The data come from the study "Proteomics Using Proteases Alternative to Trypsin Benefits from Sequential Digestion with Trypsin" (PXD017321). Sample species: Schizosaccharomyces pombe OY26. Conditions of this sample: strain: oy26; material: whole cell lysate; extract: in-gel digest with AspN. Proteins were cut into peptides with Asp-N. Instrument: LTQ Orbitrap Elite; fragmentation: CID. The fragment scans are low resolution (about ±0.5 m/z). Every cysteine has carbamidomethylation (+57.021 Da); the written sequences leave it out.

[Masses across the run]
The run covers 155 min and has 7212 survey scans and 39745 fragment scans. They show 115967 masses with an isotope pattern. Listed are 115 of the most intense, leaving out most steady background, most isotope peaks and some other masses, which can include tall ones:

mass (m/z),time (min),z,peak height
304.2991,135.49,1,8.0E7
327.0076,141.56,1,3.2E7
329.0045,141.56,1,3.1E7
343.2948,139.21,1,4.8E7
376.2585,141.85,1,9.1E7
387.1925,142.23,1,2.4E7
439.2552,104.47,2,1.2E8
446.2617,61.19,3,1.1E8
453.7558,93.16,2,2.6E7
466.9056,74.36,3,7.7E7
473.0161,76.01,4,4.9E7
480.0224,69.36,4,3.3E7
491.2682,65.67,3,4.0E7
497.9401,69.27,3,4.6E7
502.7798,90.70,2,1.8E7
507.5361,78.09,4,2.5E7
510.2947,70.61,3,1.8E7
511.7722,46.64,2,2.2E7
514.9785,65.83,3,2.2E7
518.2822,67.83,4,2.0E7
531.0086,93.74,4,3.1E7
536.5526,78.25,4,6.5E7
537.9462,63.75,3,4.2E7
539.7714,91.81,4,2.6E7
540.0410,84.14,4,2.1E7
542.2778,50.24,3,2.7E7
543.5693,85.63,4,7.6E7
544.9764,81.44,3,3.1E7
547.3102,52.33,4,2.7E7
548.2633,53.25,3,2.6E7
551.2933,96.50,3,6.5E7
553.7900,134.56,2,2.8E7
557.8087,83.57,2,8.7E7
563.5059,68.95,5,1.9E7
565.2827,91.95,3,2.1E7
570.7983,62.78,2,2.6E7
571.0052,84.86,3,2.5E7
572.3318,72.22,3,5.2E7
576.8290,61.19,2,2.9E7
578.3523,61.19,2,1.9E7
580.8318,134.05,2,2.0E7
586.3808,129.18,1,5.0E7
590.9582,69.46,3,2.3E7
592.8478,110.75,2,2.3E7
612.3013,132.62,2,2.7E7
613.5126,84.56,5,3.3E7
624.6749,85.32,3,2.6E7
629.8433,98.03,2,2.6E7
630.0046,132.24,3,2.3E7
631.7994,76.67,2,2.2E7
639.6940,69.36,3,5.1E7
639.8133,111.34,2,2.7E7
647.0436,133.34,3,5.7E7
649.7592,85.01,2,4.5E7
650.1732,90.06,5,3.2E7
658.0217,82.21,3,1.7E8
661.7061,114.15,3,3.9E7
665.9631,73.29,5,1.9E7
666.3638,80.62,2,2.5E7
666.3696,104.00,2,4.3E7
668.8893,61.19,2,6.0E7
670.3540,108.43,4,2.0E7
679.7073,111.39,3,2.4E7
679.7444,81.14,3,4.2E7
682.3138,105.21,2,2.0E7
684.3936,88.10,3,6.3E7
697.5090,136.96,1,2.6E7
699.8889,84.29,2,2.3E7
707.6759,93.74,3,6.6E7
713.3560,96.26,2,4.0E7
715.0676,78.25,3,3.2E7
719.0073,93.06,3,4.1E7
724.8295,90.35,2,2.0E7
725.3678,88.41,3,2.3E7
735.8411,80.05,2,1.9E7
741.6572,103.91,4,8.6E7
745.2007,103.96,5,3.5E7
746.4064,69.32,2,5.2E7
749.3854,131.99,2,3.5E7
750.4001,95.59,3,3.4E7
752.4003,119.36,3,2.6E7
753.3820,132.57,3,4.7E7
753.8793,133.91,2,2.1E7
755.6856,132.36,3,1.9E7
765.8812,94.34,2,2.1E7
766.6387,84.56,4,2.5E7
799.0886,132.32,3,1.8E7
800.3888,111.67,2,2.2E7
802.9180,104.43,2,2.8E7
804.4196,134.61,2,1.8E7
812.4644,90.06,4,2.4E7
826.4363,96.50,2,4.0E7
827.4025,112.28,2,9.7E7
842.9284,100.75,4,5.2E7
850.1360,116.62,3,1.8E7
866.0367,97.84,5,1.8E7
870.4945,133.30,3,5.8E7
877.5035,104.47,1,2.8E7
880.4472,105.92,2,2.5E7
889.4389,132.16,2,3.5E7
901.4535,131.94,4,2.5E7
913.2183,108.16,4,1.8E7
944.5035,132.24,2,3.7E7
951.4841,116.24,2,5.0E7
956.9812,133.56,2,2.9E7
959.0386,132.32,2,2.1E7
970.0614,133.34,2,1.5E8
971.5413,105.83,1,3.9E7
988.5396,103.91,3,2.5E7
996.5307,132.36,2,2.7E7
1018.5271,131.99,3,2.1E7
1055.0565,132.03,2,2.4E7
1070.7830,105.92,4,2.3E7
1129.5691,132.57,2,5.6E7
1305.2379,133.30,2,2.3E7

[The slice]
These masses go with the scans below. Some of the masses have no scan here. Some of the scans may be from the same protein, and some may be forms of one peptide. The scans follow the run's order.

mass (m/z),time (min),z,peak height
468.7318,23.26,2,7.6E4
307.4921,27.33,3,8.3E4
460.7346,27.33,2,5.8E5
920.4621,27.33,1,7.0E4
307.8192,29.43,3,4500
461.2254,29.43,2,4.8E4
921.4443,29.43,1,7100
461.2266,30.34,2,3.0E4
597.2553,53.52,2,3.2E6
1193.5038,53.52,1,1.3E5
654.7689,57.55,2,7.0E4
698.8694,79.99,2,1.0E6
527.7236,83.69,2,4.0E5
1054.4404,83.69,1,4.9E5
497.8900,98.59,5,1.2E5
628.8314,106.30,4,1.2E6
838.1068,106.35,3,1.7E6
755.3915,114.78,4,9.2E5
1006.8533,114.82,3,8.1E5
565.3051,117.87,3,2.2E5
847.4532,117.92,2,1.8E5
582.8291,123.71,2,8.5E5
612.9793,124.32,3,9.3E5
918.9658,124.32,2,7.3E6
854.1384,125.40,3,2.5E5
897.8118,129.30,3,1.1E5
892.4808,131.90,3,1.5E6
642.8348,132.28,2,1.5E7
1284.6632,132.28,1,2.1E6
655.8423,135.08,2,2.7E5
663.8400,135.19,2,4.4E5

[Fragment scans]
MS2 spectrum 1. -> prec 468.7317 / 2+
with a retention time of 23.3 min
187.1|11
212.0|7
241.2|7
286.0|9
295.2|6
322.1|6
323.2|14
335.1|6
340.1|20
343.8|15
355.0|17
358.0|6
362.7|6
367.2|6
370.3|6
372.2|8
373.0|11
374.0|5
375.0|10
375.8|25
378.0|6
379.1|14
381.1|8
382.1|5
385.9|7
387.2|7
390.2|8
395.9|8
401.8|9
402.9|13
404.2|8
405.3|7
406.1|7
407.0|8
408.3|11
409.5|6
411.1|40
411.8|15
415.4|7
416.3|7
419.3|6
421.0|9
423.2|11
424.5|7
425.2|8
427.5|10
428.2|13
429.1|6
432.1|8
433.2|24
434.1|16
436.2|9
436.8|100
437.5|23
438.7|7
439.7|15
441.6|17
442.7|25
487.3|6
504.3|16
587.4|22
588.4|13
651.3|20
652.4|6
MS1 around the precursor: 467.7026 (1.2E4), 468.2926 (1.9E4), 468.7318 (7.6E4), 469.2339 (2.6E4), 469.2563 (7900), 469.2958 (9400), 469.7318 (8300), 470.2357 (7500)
Assigned peaks: b2 187.1, b3 286.0, y3-18 372.2, y6^2 375.8, y3 390.2, y7^2 411.1, b4 433.2, y4-17 487.3, y4 504.3, y5 651.3, y5 isotope 652.4
First choice: DAVM[Oxidation]NSRK - confident
From: Elongation factor 2 (eft201, O14460)

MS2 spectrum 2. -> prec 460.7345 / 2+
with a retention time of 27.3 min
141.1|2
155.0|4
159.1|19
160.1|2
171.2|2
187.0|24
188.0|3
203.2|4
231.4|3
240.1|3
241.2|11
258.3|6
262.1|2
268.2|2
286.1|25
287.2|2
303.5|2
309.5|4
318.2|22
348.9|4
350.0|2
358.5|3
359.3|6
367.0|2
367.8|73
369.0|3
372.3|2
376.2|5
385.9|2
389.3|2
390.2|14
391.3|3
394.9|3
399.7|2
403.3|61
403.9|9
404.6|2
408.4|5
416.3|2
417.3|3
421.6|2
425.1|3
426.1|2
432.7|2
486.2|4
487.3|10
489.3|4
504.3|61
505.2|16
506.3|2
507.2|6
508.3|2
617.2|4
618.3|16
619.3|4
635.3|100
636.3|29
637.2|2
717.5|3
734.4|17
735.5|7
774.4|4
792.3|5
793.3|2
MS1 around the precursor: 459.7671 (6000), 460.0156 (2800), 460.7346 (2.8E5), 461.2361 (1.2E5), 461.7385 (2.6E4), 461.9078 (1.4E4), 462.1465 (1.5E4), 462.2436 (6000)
Compared with scan 1, this peptide measures about 15.99 Da lighter. The peaks in common include scan 1's b2, b3, y3 and y4. Moved by the same mass, divided by the ion's charge: scan 1's y5 to 635.3, y6^2 to 367.8, y7^2 to 403.3.
Assigned peaks: a2 159.1, b2 187.0, b3 286.1, y5^2 318.2, y6^2 367.8, y3-18 372.3, y3 390.2, y3 isotope 391.3, y7^2 403.3, y4-18 486.2, y4-17 487.3, y4 504.3, y4 isotope 505.2, y5-18 617.2, b6 or y5-17 618.3, y5 635.3, y5 isotope 636.3, y6 734.4, y6 isotope 735.5, b7 774.4
First choice: DAVMNSRK - confident
From: Elongation factor 2 (eft201, O14460)

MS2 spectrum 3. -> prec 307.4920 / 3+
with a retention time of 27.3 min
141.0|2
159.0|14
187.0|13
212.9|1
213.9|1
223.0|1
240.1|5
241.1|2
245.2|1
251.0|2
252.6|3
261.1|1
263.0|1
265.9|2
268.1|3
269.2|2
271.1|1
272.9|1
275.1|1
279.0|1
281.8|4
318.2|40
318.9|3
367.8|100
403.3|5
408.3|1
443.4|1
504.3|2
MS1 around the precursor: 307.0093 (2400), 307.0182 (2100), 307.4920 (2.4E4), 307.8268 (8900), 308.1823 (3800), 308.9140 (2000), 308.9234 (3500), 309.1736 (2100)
The same neutral mass as scan 2, in a different charge state and at about the same time. Recurring here: scan 2's b2, y5^2, y6^2 and y7^2.
Assigned peaks: a2 159.0, b2 187.0, y4^2 252.6, b3-18 268.1, y5^2 318.2, y6^2 367.8, y7^2 403.3
First choice: DAVMNSRK - confident
From: Elongation factor 2 (eft201, O14460)

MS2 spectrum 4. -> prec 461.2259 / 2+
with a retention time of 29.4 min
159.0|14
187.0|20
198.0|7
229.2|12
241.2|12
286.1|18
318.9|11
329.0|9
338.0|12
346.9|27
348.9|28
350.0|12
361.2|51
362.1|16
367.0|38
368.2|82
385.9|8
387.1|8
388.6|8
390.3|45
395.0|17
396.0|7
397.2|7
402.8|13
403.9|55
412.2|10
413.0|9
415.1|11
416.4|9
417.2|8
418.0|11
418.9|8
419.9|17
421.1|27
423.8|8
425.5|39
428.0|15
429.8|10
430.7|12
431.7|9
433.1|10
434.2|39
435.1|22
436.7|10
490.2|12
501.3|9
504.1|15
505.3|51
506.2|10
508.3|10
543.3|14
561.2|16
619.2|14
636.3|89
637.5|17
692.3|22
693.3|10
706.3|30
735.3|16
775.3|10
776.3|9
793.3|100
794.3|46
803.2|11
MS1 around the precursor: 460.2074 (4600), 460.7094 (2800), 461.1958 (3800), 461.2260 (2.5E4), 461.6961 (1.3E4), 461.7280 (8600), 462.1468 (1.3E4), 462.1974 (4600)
Compared with scan 2, the neutral mass is about 0.98 Da heavier. Shared peaks include scan 2's b2, b3, y3 and y6^2.
Assigned peaks: a2 159.0, b2 187.0, b3 286.1, y6^2 368.2, y3 390.3, y7^2 403.9, y4 505.3, y4 isotope 506.2, b6 619.2, y5 636.3, y5 isotope 637.5, y6 735.3, b7 775.3
First choice: DAVMN[Deamidated]SRK - confident
From: Elongation factor 2 (eft201, O14460)

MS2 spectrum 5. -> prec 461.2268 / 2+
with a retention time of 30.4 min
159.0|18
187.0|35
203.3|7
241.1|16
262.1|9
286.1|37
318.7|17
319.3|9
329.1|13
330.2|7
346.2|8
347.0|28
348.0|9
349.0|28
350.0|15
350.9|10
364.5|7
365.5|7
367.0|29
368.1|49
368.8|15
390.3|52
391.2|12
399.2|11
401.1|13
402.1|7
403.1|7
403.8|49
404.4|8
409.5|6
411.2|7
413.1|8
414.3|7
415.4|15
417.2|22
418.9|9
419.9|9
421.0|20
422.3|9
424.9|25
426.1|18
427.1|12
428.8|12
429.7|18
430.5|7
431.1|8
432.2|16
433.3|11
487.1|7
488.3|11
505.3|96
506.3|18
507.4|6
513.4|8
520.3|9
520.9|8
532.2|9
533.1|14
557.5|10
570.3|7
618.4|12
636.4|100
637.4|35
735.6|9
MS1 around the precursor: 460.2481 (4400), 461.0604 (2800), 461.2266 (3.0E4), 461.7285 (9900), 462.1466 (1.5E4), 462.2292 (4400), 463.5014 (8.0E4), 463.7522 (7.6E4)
Same precursor as scan 4. The peaks in common include that scan's b2, b3, y3, y4, y5, y6^2 and y7^2.
Assigned peaks: b2 187.0, b3 286.1, y5^2 318.7, y6^2 368.1, y3 390.3, y3 isotope 391.2, b4-18 399.2, y7^2 403.8, b4 417.2, y4 505.3, y4 isotope 506.3, b5 532.2, y5-18 618.4, y5 636.4, y5 isotope 637.4
First choice: DAVMN[Deamidated]SRK - confident
From: Elongation factor 2 (eft201, O14460)

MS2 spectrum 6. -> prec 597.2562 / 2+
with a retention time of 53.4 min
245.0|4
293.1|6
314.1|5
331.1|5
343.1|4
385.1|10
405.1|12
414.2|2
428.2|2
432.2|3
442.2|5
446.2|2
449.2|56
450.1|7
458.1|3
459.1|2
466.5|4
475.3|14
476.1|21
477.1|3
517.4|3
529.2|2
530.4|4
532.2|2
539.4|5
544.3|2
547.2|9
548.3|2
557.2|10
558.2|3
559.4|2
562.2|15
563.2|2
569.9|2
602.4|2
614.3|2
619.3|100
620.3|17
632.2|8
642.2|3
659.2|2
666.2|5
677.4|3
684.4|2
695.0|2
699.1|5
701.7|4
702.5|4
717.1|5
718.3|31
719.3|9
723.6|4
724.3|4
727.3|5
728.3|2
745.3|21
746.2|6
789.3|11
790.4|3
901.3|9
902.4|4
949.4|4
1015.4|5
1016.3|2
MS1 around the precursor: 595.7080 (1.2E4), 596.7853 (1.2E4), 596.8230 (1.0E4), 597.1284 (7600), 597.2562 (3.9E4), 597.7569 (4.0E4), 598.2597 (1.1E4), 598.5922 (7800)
Assigned peaks: b2 245.0, y2 293.1, b3 405.1, y3-17 432.2, y3 449.2, y3 isotope 450.1, b4-18 458.1, y8^2 475.3, b4 476.1, b4 isotope 477.1, y4-18 544.3, a5 547.2, b5-18 557.2, b5-18 isotope 558.2, y4 562.2, y4 isotope 563.2, b6-18 614.3, y5 619.3, y5 isotope 620.3, b6 632.2, y6 718.3, y6 isotope 719.3, b7-18 727.3, b7-18 isotope 728.3, b7 745.3, b7 isotope 746.2, y7 789.3, y7 isotope 790.4, b8 901.3, b8 isotope 902.4, y8 949.4, b9 1015.4, b9 isotope 1016.3
First choice: DECAVGIRNC - confident
From: Elongation factor 2 (eft201, O14460)

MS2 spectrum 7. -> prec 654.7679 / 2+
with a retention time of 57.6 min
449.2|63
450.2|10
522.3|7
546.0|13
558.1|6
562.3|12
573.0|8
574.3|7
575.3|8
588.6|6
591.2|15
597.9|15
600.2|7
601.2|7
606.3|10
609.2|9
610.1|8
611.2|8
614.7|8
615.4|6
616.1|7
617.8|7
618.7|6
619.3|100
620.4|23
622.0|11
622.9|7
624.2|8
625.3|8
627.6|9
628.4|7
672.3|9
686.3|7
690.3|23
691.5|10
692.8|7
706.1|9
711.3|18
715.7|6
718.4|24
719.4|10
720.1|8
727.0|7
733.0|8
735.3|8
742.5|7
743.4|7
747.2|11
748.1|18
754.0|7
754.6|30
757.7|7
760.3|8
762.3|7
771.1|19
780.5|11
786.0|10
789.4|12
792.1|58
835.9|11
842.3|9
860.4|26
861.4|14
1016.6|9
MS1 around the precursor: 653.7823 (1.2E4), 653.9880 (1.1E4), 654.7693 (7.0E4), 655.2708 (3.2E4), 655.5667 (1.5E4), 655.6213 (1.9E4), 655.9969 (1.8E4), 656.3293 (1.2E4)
Relative to scan 6, the neutral mass is about 115.02 Da heavier. Recurring here: scan 6's y3, y4, y5, y6 and y7. Shifted by that mass: that scan's b4 to 591.2 (b5 here), b7 to 860.4 (b8 here).
Assigned peaks: y3 449.2, y3 isotope 450.2, y4 562.3, b5 591.2, y5 619.3, y5 isotope 620.4, b6-18 672.3, b6 690.3, b6 isotope 691.5, y6 718.4, y6 isotope 719.4, y7 789.4, b8-18 842.3, b8 860.4, b8 isotope 861.4
First choice: DDECAVGIRNC - confident
From: Elongation factor 2 (eft201, O14460)

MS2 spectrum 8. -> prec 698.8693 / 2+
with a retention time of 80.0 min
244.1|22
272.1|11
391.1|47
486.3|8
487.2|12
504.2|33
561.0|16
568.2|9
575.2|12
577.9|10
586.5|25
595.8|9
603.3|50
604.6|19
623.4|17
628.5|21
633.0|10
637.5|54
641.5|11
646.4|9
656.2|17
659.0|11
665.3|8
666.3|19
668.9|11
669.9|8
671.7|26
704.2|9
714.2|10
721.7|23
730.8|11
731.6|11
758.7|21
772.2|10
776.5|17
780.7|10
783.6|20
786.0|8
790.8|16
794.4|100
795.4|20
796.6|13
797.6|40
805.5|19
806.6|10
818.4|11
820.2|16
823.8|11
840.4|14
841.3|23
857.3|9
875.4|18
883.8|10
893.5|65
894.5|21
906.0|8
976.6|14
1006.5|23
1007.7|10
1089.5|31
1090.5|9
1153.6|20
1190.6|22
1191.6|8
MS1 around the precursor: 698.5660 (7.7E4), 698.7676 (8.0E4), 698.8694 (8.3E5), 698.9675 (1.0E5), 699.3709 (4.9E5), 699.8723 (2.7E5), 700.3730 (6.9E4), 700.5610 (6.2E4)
Assigned peaks: b2 244.1, b3 391.1, b4-18 486.3, b4-17 487.2, b4 504.2, a5 575.2, b5 603.3, y12^2 641.5, y7 666.3, y8 794.4, y8 isotope 795.4, b7 818.4, b8-18 857.3, b8 875.4, y9 893.5, y9 isotope 894.5, b9 976.6, y10 1006.5, b10 1089.5, b10 isotope 1090.5, y11 1153.6, b11 1190.6, b11 isotope 1191.6
First choice: DQFLVKSGTLTTS - confident
From: Elongation factor 2 (eft201, O14460)

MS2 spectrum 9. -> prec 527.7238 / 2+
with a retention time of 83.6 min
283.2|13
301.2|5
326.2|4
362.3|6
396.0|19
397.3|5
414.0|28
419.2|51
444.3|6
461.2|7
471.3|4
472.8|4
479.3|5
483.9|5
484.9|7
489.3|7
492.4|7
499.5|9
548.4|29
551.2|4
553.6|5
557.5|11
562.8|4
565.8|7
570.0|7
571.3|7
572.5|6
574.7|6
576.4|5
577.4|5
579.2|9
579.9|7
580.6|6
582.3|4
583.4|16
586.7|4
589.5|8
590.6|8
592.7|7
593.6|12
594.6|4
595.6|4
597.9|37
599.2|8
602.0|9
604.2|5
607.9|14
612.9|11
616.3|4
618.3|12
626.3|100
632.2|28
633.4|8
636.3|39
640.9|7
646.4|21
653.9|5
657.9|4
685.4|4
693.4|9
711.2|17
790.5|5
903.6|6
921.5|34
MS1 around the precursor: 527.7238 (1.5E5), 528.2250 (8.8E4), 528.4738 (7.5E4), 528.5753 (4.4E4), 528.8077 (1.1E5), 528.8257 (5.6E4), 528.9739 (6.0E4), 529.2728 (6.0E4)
Assigned peaks: b3-18 326.2, y3 362.3, y4 419.2, a4 479.3, b4-18 489.3, b5-18 618.3, b5 636.3, b6 693.4, y6 711.2, b7 790.5, b8 921.5
First choice: ETLYEGPMD - confident
From: Elongation factor 2 (eft201, O14460)

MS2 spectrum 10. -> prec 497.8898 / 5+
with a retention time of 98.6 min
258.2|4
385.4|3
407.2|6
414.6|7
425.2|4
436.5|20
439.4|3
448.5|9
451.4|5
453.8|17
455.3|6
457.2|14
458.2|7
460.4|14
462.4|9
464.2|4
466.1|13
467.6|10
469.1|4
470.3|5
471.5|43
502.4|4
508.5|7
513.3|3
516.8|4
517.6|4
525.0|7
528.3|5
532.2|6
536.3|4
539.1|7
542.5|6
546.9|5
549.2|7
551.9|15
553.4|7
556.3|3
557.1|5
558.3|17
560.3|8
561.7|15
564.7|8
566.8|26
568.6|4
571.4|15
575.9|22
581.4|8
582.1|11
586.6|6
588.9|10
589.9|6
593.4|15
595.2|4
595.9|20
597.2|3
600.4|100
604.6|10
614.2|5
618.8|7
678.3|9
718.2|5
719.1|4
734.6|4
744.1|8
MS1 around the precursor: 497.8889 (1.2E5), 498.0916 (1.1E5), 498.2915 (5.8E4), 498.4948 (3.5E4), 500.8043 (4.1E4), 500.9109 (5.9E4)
Assigned peaks: y3 258.2
First choice: DEKELEGKALLKVVMRKFLPAA - probable
From: Elongation factor 2 (eft201, O14460)

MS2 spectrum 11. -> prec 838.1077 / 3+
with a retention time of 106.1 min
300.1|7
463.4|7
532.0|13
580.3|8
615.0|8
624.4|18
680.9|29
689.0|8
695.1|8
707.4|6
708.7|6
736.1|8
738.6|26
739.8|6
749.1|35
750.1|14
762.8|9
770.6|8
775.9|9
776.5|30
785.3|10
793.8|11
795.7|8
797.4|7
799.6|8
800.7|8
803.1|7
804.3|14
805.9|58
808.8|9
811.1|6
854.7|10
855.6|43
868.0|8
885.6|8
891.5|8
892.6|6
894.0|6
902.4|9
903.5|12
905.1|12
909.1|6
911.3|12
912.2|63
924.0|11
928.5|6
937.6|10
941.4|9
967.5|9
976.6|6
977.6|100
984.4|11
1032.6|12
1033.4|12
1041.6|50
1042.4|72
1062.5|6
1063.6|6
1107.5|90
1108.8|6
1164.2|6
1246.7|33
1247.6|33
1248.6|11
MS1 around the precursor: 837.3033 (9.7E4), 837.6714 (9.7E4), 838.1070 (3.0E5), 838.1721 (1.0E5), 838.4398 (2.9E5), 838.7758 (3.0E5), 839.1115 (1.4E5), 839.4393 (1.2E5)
Assigned peaks: b3 300.1, y11-18^2 615.0, y19^3 738.6, y13^2 749.1, b7 804.3, y14^2 805.9, b21^3 808.8, b8 903.5, y18-18^2 1032.6, y18^2 1041.6, y9 1062.5, y19^2 1107.5, y11 1246.7
First choice: DALMEMIVLHLPSPKTAQQYRA - confident
From: Elongation factor 2 (eft201, O14460)

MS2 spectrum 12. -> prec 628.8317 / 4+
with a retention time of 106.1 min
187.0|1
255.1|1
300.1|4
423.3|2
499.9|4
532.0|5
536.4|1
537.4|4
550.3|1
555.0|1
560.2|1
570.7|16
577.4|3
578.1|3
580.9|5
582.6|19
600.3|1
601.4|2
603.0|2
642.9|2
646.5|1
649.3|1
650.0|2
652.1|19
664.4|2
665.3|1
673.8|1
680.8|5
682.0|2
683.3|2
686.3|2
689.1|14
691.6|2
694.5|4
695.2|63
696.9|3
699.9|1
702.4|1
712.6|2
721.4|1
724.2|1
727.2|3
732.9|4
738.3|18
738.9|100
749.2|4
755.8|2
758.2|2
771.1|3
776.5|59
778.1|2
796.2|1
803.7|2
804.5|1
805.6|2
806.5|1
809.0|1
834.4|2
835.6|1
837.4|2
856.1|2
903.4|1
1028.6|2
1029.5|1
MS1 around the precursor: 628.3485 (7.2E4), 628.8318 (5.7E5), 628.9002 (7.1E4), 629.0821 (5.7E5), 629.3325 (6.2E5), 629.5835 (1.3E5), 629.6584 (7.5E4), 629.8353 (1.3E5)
Assigned peaks: b3 300.1, y15^3 570.7, b10^2 577.4, y17^3 652.1, y18-18^3 or y18-17^3 689.1, y13^2 749.2, y20^3 776.5
First choice: DALMEMIVLHLPSPKTAQQYRA - confident
From: Elongation factor 2 (eft201, O14460)

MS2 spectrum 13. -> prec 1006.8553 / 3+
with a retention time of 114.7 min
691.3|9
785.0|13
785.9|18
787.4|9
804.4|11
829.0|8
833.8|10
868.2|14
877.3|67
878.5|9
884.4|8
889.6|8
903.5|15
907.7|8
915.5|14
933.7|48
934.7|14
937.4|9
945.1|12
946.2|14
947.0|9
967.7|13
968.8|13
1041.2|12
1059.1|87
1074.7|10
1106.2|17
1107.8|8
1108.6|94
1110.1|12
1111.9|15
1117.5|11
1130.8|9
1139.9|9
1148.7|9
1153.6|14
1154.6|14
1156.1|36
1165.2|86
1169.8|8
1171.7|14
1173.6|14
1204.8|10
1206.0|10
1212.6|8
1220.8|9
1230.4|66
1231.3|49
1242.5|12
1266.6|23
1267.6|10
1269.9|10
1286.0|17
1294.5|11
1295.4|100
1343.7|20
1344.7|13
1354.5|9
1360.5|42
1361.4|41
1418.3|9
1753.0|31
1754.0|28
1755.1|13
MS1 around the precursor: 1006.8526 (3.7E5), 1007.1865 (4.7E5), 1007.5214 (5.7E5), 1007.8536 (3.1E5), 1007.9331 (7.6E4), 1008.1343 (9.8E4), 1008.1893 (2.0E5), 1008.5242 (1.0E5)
Relative to scan 11, this peptide measures about 506.24 Da heavier. The peaks in common include scan 11's b7 and b8. Moved by the same mass, divided by the ion's charge: scan 11's y11 to 1753.0 (y15 here), y19^2 to 1360.5 (y23^2 here).
Assigned peaks: b6 691.3, y13^2 785.0, b7 804.4, y15-18^2 868.2, y15^2 877.3, b8 903.5, y7 915.5, y16^2 933.7, b10 or y9-18 1153.6, y9 1171.7, y21^2 1230.4, b11 1266.6, b11 isotope 1267.6, y11 1343.7, y11 isotope 1344.7, y23^2 1360.5, y15 1753.0, y15 isotope 1754.0
First choice: DALMEMIVLHLPSPKTAQQYRAETLY - confident
From: Elongation factor 2 (eft201, O14460)

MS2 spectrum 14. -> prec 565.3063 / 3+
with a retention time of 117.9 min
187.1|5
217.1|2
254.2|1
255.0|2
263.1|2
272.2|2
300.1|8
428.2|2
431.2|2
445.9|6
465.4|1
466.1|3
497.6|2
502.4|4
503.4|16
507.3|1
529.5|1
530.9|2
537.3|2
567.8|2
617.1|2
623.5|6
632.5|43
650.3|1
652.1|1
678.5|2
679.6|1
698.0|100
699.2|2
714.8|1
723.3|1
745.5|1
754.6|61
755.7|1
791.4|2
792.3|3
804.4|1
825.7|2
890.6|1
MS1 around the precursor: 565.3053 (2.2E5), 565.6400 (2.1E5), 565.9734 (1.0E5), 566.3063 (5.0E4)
Relative to scan 11, the neutral mass is about 818.40 Da lighter. The peaks in common include scan 11's b3. Shifted by that mass, divided by the ion's charge: that scan's y18^2 to 632.5 (y11^2 here), y19^2 to 698.0 (y12^2 here).
Assigned peaks: b2 187.1, b3 300.1, y8^2 445.9, y9^2 502.4, y13^3 503.4, y11-18^2 623.5, y11^2 632.5, y6 678.5, y6 isotope 679.6, y12^2 698.0, y13^2 754.6
First choice: DALMEMIVLHLPSPK - confident
From: Elongation factor 2 (eft201, O14460)

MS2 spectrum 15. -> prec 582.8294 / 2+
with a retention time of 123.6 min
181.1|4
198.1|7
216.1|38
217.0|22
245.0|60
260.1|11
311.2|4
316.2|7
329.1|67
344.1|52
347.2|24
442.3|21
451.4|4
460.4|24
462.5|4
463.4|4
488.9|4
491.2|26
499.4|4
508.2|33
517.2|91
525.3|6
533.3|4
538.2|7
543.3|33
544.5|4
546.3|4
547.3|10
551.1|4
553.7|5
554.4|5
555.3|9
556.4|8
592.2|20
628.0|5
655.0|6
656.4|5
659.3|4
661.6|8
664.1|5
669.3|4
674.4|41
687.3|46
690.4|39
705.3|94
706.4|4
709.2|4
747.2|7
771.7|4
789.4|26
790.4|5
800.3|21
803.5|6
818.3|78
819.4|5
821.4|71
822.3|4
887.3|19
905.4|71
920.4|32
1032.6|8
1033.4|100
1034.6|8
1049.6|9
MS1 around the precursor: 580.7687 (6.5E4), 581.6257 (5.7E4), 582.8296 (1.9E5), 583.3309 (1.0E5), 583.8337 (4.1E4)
Assigned peaks: b2 245.0, y2 260.1, b3 344.1, y3 347.2, y4-18 442.3, y4 460.4, b4 491.2, b9^2 517.2, y9^2 525.3, y5-18 555.3, b5 592.2, y6-18 656.4, y6 674.4, b6-18 687.3, b6 705.3, b6 isotope 706.4, b7-18 800.3, y7-18 803.5, b7 818.3, b7 isotope 819.4, y7 821.4, y7 isotope 822.3, b8-18 887.3, b8 905.4, y8 920.4, y9-17 1032.6, b9 1033.4, b9 isotope 1034.6, y9 1049.6
First choice: DEVFTLLSKL - confident
From: Elongation factor 2 (eft201, O14460)

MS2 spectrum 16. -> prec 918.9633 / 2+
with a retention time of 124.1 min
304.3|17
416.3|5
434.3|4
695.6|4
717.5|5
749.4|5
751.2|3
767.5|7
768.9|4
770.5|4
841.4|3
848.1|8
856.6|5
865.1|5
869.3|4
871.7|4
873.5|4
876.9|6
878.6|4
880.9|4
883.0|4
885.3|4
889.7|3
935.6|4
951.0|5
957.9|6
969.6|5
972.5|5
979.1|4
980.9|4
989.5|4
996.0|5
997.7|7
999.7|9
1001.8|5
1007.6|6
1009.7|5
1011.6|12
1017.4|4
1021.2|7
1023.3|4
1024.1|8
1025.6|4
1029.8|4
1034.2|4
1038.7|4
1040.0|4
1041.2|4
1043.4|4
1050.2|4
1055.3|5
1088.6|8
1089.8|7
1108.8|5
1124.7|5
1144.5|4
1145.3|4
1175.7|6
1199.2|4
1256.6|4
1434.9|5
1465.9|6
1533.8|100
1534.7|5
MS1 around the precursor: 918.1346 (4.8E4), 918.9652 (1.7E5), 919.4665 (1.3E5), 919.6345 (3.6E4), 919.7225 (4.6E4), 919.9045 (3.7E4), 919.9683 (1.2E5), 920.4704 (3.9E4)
Assigned peaks: y3 304.3, y7 749.4, y8 848.1, b9-17 972.5, b9 989.5, y9 1011.6, b10 1088.6, y10 1124.7, b11 1175.7, b13 1434.9, y13 1465.9, b14 1533.8, b14 isotope 1534.7
First choice: DANAPLMIYVSKMVPTS - confident
From: Elongation factor 2 (eft201, O14460)

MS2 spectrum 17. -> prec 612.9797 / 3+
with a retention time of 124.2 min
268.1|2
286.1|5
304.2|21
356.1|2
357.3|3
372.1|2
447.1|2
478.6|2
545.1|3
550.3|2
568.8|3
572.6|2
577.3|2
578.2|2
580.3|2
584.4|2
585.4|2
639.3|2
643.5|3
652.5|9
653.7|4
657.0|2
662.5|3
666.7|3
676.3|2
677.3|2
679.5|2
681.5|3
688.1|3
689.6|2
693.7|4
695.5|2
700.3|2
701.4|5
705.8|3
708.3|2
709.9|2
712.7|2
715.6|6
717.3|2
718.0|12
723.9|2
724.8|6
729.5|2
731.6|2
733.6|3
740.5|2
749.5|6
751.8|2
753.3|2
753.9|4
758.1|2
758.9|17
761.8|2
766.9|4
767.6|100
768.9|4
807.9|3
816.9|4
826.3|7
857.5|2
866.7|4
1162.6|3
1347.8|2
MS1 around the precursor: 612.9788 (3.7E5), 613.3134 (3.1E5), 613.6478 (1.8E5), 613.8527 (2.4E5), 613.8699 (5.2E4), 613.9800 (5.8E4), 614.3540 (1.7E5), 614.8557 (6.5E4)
Assigned peaks: y3-18 286.1, y3 304.2, b4 372.1, b10^2 545.1, b12^2 652.5, y6 662.5, b13^2 718.0, y13^2 733.6, y7 749.5, b14-17^2 or b14-18^2 758.9, b14^2 767.6, y14^2 768.9, b16^2 866.7
First choice: DANAPLMIYVSKMVPTS - confident
From: Elongation factor 2 (eft201, O14460)

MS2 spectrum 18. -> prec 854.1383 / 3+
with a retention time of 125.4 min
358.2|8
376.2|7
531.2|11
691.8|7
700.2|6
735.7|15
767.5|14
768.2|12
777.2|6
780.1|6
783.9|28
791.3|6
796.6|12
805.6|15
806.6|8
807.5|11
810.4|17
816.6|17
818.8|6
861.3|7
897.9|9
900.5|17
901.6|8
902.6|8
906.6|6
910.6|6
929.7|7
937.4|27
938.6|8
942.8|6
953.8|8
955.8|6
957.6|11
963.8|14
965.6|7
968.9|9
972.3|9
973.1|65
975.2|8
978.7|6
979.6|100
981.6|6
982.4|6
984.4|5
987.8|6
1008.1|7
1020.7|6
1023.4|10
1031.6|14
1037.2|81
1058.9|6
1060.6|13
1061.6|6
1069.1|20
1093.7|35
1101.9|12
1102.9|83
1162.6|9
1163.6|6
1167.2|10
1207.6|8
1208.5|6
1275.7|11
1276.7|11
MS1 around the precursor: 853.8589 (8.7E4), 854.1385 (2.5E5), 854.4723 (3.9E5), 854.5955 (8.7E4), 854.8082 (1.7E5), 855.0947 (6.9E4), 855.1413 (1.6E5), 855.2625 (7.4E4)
Assigned peaks: b3 376.2, b12^2 700.2, b20^3 767.5, y14-18^2 807.5, y14^2 816.6, y8 900.5, y8 isotope 901.6, b8 929.7, y16^2 937.4, y17-18^2 963.8, b17-18^2 or y17^2 972.3, y9 1031.6, y10 1162.6, y10 isotope 1163.6, y11 1275.7
First choice: DLFIKAIQRTVLMMGSRIEPIE - confident
From: Elongation factor 2 (eft201, O14460)

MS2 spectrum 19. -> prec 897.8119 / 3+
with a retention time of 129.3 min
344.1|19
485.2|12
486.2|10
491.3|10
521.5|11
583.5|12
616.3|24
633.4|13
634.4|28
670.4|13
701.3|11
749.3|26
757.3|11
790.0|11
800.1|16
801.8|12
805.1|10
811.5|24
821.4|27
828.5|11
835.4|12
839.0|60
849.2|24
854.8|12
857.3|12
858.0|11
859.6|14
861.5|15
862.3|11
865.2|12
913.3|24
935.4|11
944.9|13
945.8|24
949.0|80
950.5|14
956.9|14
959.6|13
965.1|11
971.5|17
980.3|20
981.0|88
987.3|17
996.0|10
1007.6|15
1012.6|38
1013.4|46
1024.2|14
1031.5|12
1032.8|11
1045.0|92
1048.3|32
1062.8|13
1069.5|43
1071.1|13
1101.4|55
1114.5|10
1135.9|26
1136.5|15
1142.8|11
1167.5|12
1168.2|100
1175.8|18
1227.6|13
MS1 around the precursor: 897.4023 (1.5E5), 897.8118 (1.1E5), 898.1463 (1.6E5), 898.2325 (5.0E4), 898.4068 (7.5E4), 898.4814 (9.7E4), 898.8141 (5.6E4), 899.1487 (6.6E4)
Assigned peaks: b3 344.1, b4 491.3, b13^2 757.3, y16^2 944.9, b17-18^2 959.6, y9 1031.5, y18^2 1045.0, y19^2 1101.4
First choice: DDLFIKAIQRTVLM[Oxidation]MGSRIEPIE - likely / DDLFIKAIQRTVLMM[Oxidation]GSRIEPIE - unlikely
From: Elongation factor 2 (eft201, O14460)

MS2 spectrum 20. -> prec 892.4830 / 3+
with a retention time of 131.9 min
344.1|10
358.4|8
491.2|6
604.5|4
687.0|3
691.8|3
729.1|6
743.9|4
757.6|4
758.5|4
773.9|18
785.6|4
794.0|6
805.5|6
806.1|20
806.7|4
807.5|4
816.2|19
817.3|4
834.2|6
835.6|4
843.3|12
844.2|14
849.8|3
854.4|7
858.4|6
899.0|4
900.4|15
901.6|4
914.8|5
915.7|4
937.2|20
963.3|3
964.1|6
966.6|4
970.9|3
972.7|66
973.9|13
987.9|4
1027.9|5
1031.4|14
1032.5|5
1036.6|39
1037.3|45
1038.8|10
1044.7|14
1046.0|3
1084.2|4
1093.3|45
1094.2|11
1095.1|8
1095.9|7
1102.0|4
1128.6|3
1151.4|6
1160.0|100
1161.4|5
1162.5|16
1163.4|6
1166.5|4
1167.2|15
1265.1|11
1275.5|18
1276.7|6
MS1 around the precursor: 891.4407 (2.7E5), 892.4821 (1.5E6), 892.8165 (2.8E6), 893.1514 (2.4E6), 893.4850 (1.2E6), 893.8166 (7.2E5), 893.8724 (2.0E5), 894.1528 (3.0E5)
Against scan 18, this peptide measures about 115.03 Da heavier. Recurring here: that scan's y8, y9, y10, y11 and y16^2. Shifted by that mass, divided by the ion's charge: scan 18's b3 to 491.2 (b4 here), b12^2 to 757.6 (b13^2 here), b20^3 to 806.1 (b21^3 here).
Assigned peaks: b3 344.1, b4 491.2, b13^2 757.6, b21^3 806.1, y14^2 or y21^3 816.2, y7 843.3, y8 900.4, y16^2 937.2, y17^2 972.7, y9 1031.4, y9 isotope 1032.5, y18^2 1036.6, b18^2 1038.8, y19^2 1093.3, b20^2 1160.0, y10 1162.5, y10 isotope 1163.4, b22^2 1265.1, y11 1275.5, y11 isotope 1276.7
First choice: DDLFIKAIQRTVLMMGSRIEPIE - confident
From: Elongation factor 2 (eft201, O14460)

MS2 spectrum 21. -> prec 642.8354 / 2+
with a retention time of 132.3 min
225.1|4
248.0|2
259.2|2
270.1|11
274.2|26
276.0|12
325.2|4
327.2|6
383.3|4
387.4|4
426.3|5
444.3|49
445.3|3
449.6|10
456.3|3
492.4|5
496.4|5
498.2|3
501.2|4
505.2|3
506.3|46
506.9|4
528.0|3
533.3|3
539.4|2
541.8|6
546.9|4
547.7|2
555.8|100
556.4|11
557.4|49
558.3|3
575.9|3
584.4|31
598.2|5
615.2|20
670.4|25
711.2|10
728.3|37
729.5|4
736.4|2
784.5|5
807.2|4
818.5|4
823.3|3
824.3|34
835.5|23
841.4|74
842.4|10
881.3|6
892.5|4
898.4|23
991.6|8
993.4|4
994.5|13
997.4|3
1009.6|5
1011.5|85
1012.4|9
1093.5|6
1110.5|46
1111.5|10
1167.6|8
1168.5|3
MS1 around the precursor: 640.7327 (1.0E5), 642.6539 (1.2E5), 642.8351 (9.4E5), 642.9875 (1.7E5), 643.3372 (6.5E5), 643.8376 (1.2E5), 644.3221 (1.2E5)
Assigned peaks: a2 248.0, y3 274.2, b2 276.0, y4 387.4, y5 444.3, y5 isotope 445.3, b5 501.2, y6-18 539.4, y6 557.4, y6 isotope 558.3, b6-17 598.2, b6 615.2, y7 670.4, b7-17 711.2, b7 728.3, b7 isotope 729.5, y8 784.5, b8-18 823.3, b8-17 824.3, b8 or y9 841.4, b9-17 881.3, b9 898.4, y11-18 991.6, b10-18 993.4, b10-17 994.5, y11 1009.6, b10 1011.5, b10 isotope 1012.4, b11-17 1093.5, b11 1110.5, b11 isotope 1111.5, b12 1167.6, b12 isotope 1168.5
First choice: DCPAGNIIGLVGV - confident
From: Elongation factor 2 (eft201, O14460)

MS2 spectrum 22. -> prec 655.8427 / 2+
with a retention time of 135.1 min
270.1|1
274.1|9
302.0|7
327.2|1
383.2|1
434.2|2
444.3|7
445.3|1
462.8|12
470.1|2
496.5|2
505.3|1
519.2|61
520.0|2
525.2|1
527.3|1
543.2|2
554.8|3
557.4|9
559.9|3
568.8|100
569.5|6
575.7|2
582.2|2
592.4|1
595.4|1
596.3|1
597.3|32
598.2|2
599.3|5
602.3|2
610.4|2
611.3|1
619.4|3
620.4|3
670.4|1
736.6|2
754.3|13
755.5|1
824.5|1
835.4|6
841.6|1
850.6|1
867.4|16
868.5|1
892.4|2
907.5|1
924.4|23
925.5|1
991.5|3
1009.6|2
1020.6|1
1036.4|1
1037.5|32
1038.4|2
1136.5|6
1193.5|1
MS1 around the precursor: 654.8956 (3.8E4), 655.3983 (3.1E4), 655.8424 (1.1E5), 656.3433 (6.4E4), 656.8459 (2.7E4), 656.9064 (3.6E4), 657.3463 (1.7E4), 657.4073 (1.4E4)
Against scan 21, this peptide measures about 26.01 Da heavier. Recurring here: scan 21's y5, y6 and y11. Moved by the same mass: scan 21's b2 to 302.0, b7 to 754.3, b9 to 924.4, b10 to 1037.5, b11 to 1136.5.
Assigned peaks: a2 or y3 274.1, b2 302.0, y5 444.3, y5 isotope 445.3, b4 470.1, y6 557.4, b7 754.3, b8 867.4, b8 isotope 868.5, b9 924.4, b9 isotope 925.5, y11-18 991.5, y11 1009.6, b10 1037.5, b10 isotope 1038.4, b11 1136.5
First choice: [Delta:H(2)C(2)]-DCPAGNIIGLVGV - likely
From: Elongation factor 2 (eft201, O14460), if the peptide is right

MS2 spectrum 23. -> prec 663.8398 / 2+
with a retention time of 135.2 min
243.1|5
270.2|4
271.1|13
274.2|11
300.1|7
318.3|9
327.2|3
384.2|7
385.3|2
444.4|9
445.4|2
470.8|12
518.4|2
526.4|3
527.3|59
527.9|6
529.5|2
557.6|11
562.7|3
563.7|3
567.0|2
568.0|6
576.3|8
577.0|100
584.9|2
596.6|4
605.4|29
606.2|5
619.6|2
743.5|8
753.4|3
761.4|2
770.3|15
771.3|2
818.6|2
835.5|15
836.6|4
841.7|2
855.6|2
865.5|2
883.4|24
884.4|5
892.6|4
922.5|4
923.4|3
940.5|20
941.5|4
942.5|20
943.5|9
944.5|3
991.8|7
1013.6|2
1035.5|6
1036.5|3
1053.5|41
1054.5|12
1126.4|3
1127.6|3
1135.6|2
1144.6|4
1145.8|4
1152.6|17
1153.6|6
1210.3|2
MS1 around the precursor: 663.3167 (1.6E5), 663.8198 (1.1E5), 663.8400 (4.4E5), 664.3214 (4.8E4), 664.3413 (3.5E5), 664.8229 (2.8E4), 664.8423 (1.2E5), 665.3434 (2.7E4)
Against scan 21, this peptide measures about 42.01 Da heavier. The peaks in common include that scan's y3, y5 and y6. Shifted by that mass: that scan's b2 to 318.3, b7 to 770.3, b9 to 940.5, b10 to 1053.5, b11 to 1152.6.
Assigned peaks: y3 274.2, b2-18 300.1, b2 318.3, y5 444.4, y5 isotope 445.4, y6 557.6, b7-17 753.4, b7 770.3, b7 isotope 771.3, b8-18 865.5, b8 883.4, b8 isotope 884.4, b9-18 922.5, b9 940.5, b9 isotope 941.5, b10-18 1035.5, b10 1053.5, b10 isotope 1054.5, b11-17 1135.6, b11 1152.6, b11 isotope 1153.6
First choice: [Acetyl]-DCPAGNIIGLVGV - possible
From: Elongation factor 2 (eft201, O14460), if the peptide is right

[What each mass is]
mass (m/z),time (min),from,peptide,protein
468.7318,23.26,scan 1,DAVM[Oxidation]NSRK,eft201
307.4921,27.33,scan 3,DAVMNSRK,eft201
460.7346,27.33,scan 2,DAVMNSRK,eft201
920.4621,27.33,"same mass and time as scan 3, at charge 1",DAVMNSRK,eft201
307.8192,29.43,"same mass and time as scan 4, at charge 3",DAVMN[Deamidated]SRK,eft201
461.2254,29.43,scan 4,DAVMN[Deamidated]SRK,eft201
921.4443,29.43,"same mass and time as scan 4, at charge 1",DAVMN[Deamidated]SRK,eft201
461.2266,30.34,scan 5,DAVMN[Deamidated]SRK,eft201
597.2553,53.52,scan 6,DECAVGIRNC,eft201
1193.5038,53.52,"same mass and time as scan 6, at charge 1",DECAVGIRNC,eft201
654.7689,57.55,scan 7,DDECAVGIRNC,eft201
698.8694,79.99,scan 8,DQFLVKSGTLTTS,eft201
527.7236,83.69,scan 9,ETLYEGPMD,eft201
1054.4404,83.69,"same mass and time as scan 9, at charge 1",ETLYEGPMD,eft201
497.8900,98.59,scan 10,DEKELEGKALLKVVMRKFLPAA,eft201
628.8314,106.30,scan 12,DALMEMIVLHLPSPKTAQQYRA,eft201
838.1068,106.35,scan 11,DALMEMIVLHLPSPKTAQQYRA,eft201
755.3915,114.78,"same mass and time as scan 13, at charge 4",DALMEMIVLHLPSPKTAQQYRAETLY,eft201
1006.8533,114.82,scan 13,DALMEMIVLHLPSPKTAQQYRAETLY,eft201
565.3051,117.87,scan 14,DALMEMIVLHLPSPK,eft201
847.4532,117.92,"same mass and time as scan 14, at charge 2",DALMEMIVLHLPSPK,eft201
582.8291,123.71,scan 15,DEVFTLLSKL,eft201
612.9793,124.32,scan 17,DANAPLMIYVSKMVPTS,eft201
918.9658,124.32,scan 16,DANAPLMIYVSKMVPTS,eft201
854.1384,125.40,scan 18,DLFIKAIQRTVLMMGSRIEPIE,eft201
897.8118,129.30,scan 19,DDLFIKAIQRTVLM[Oxidation]MGSRIEPIE (site uncertain),eft201
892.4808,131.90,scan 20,DDLFIKAIQRTVLMMGSRIEPIE,eft201
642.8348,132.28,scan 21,DCPAGNIIGLVGV,eft201
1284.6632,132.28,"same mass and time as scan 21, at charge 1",DCPAGNIIGLVGV,eft201
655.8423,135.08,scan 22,[Delta:H(2)C(2)]-DCPAGNIIGLVGV (uncertain),"eft201, if the peptide is right"
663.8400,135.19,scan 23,[Acetyl]-DCPAGNIIGLVGV (uncertain),"eft201, if the peptide is right"

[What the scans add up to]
- Scans 1, 2, 3, 4, 5, 6, 7, 8, 9, 10, 11, 12, 13, 14, 15, 16, 17, 18, 19, 20 and 21: 14 peptides of Elongation factor 2 (eft201, O14460). These scans cover residues 286-303, 310-389 and 424-472 of its 842 residues. Scans 22 and 23 may belong here too.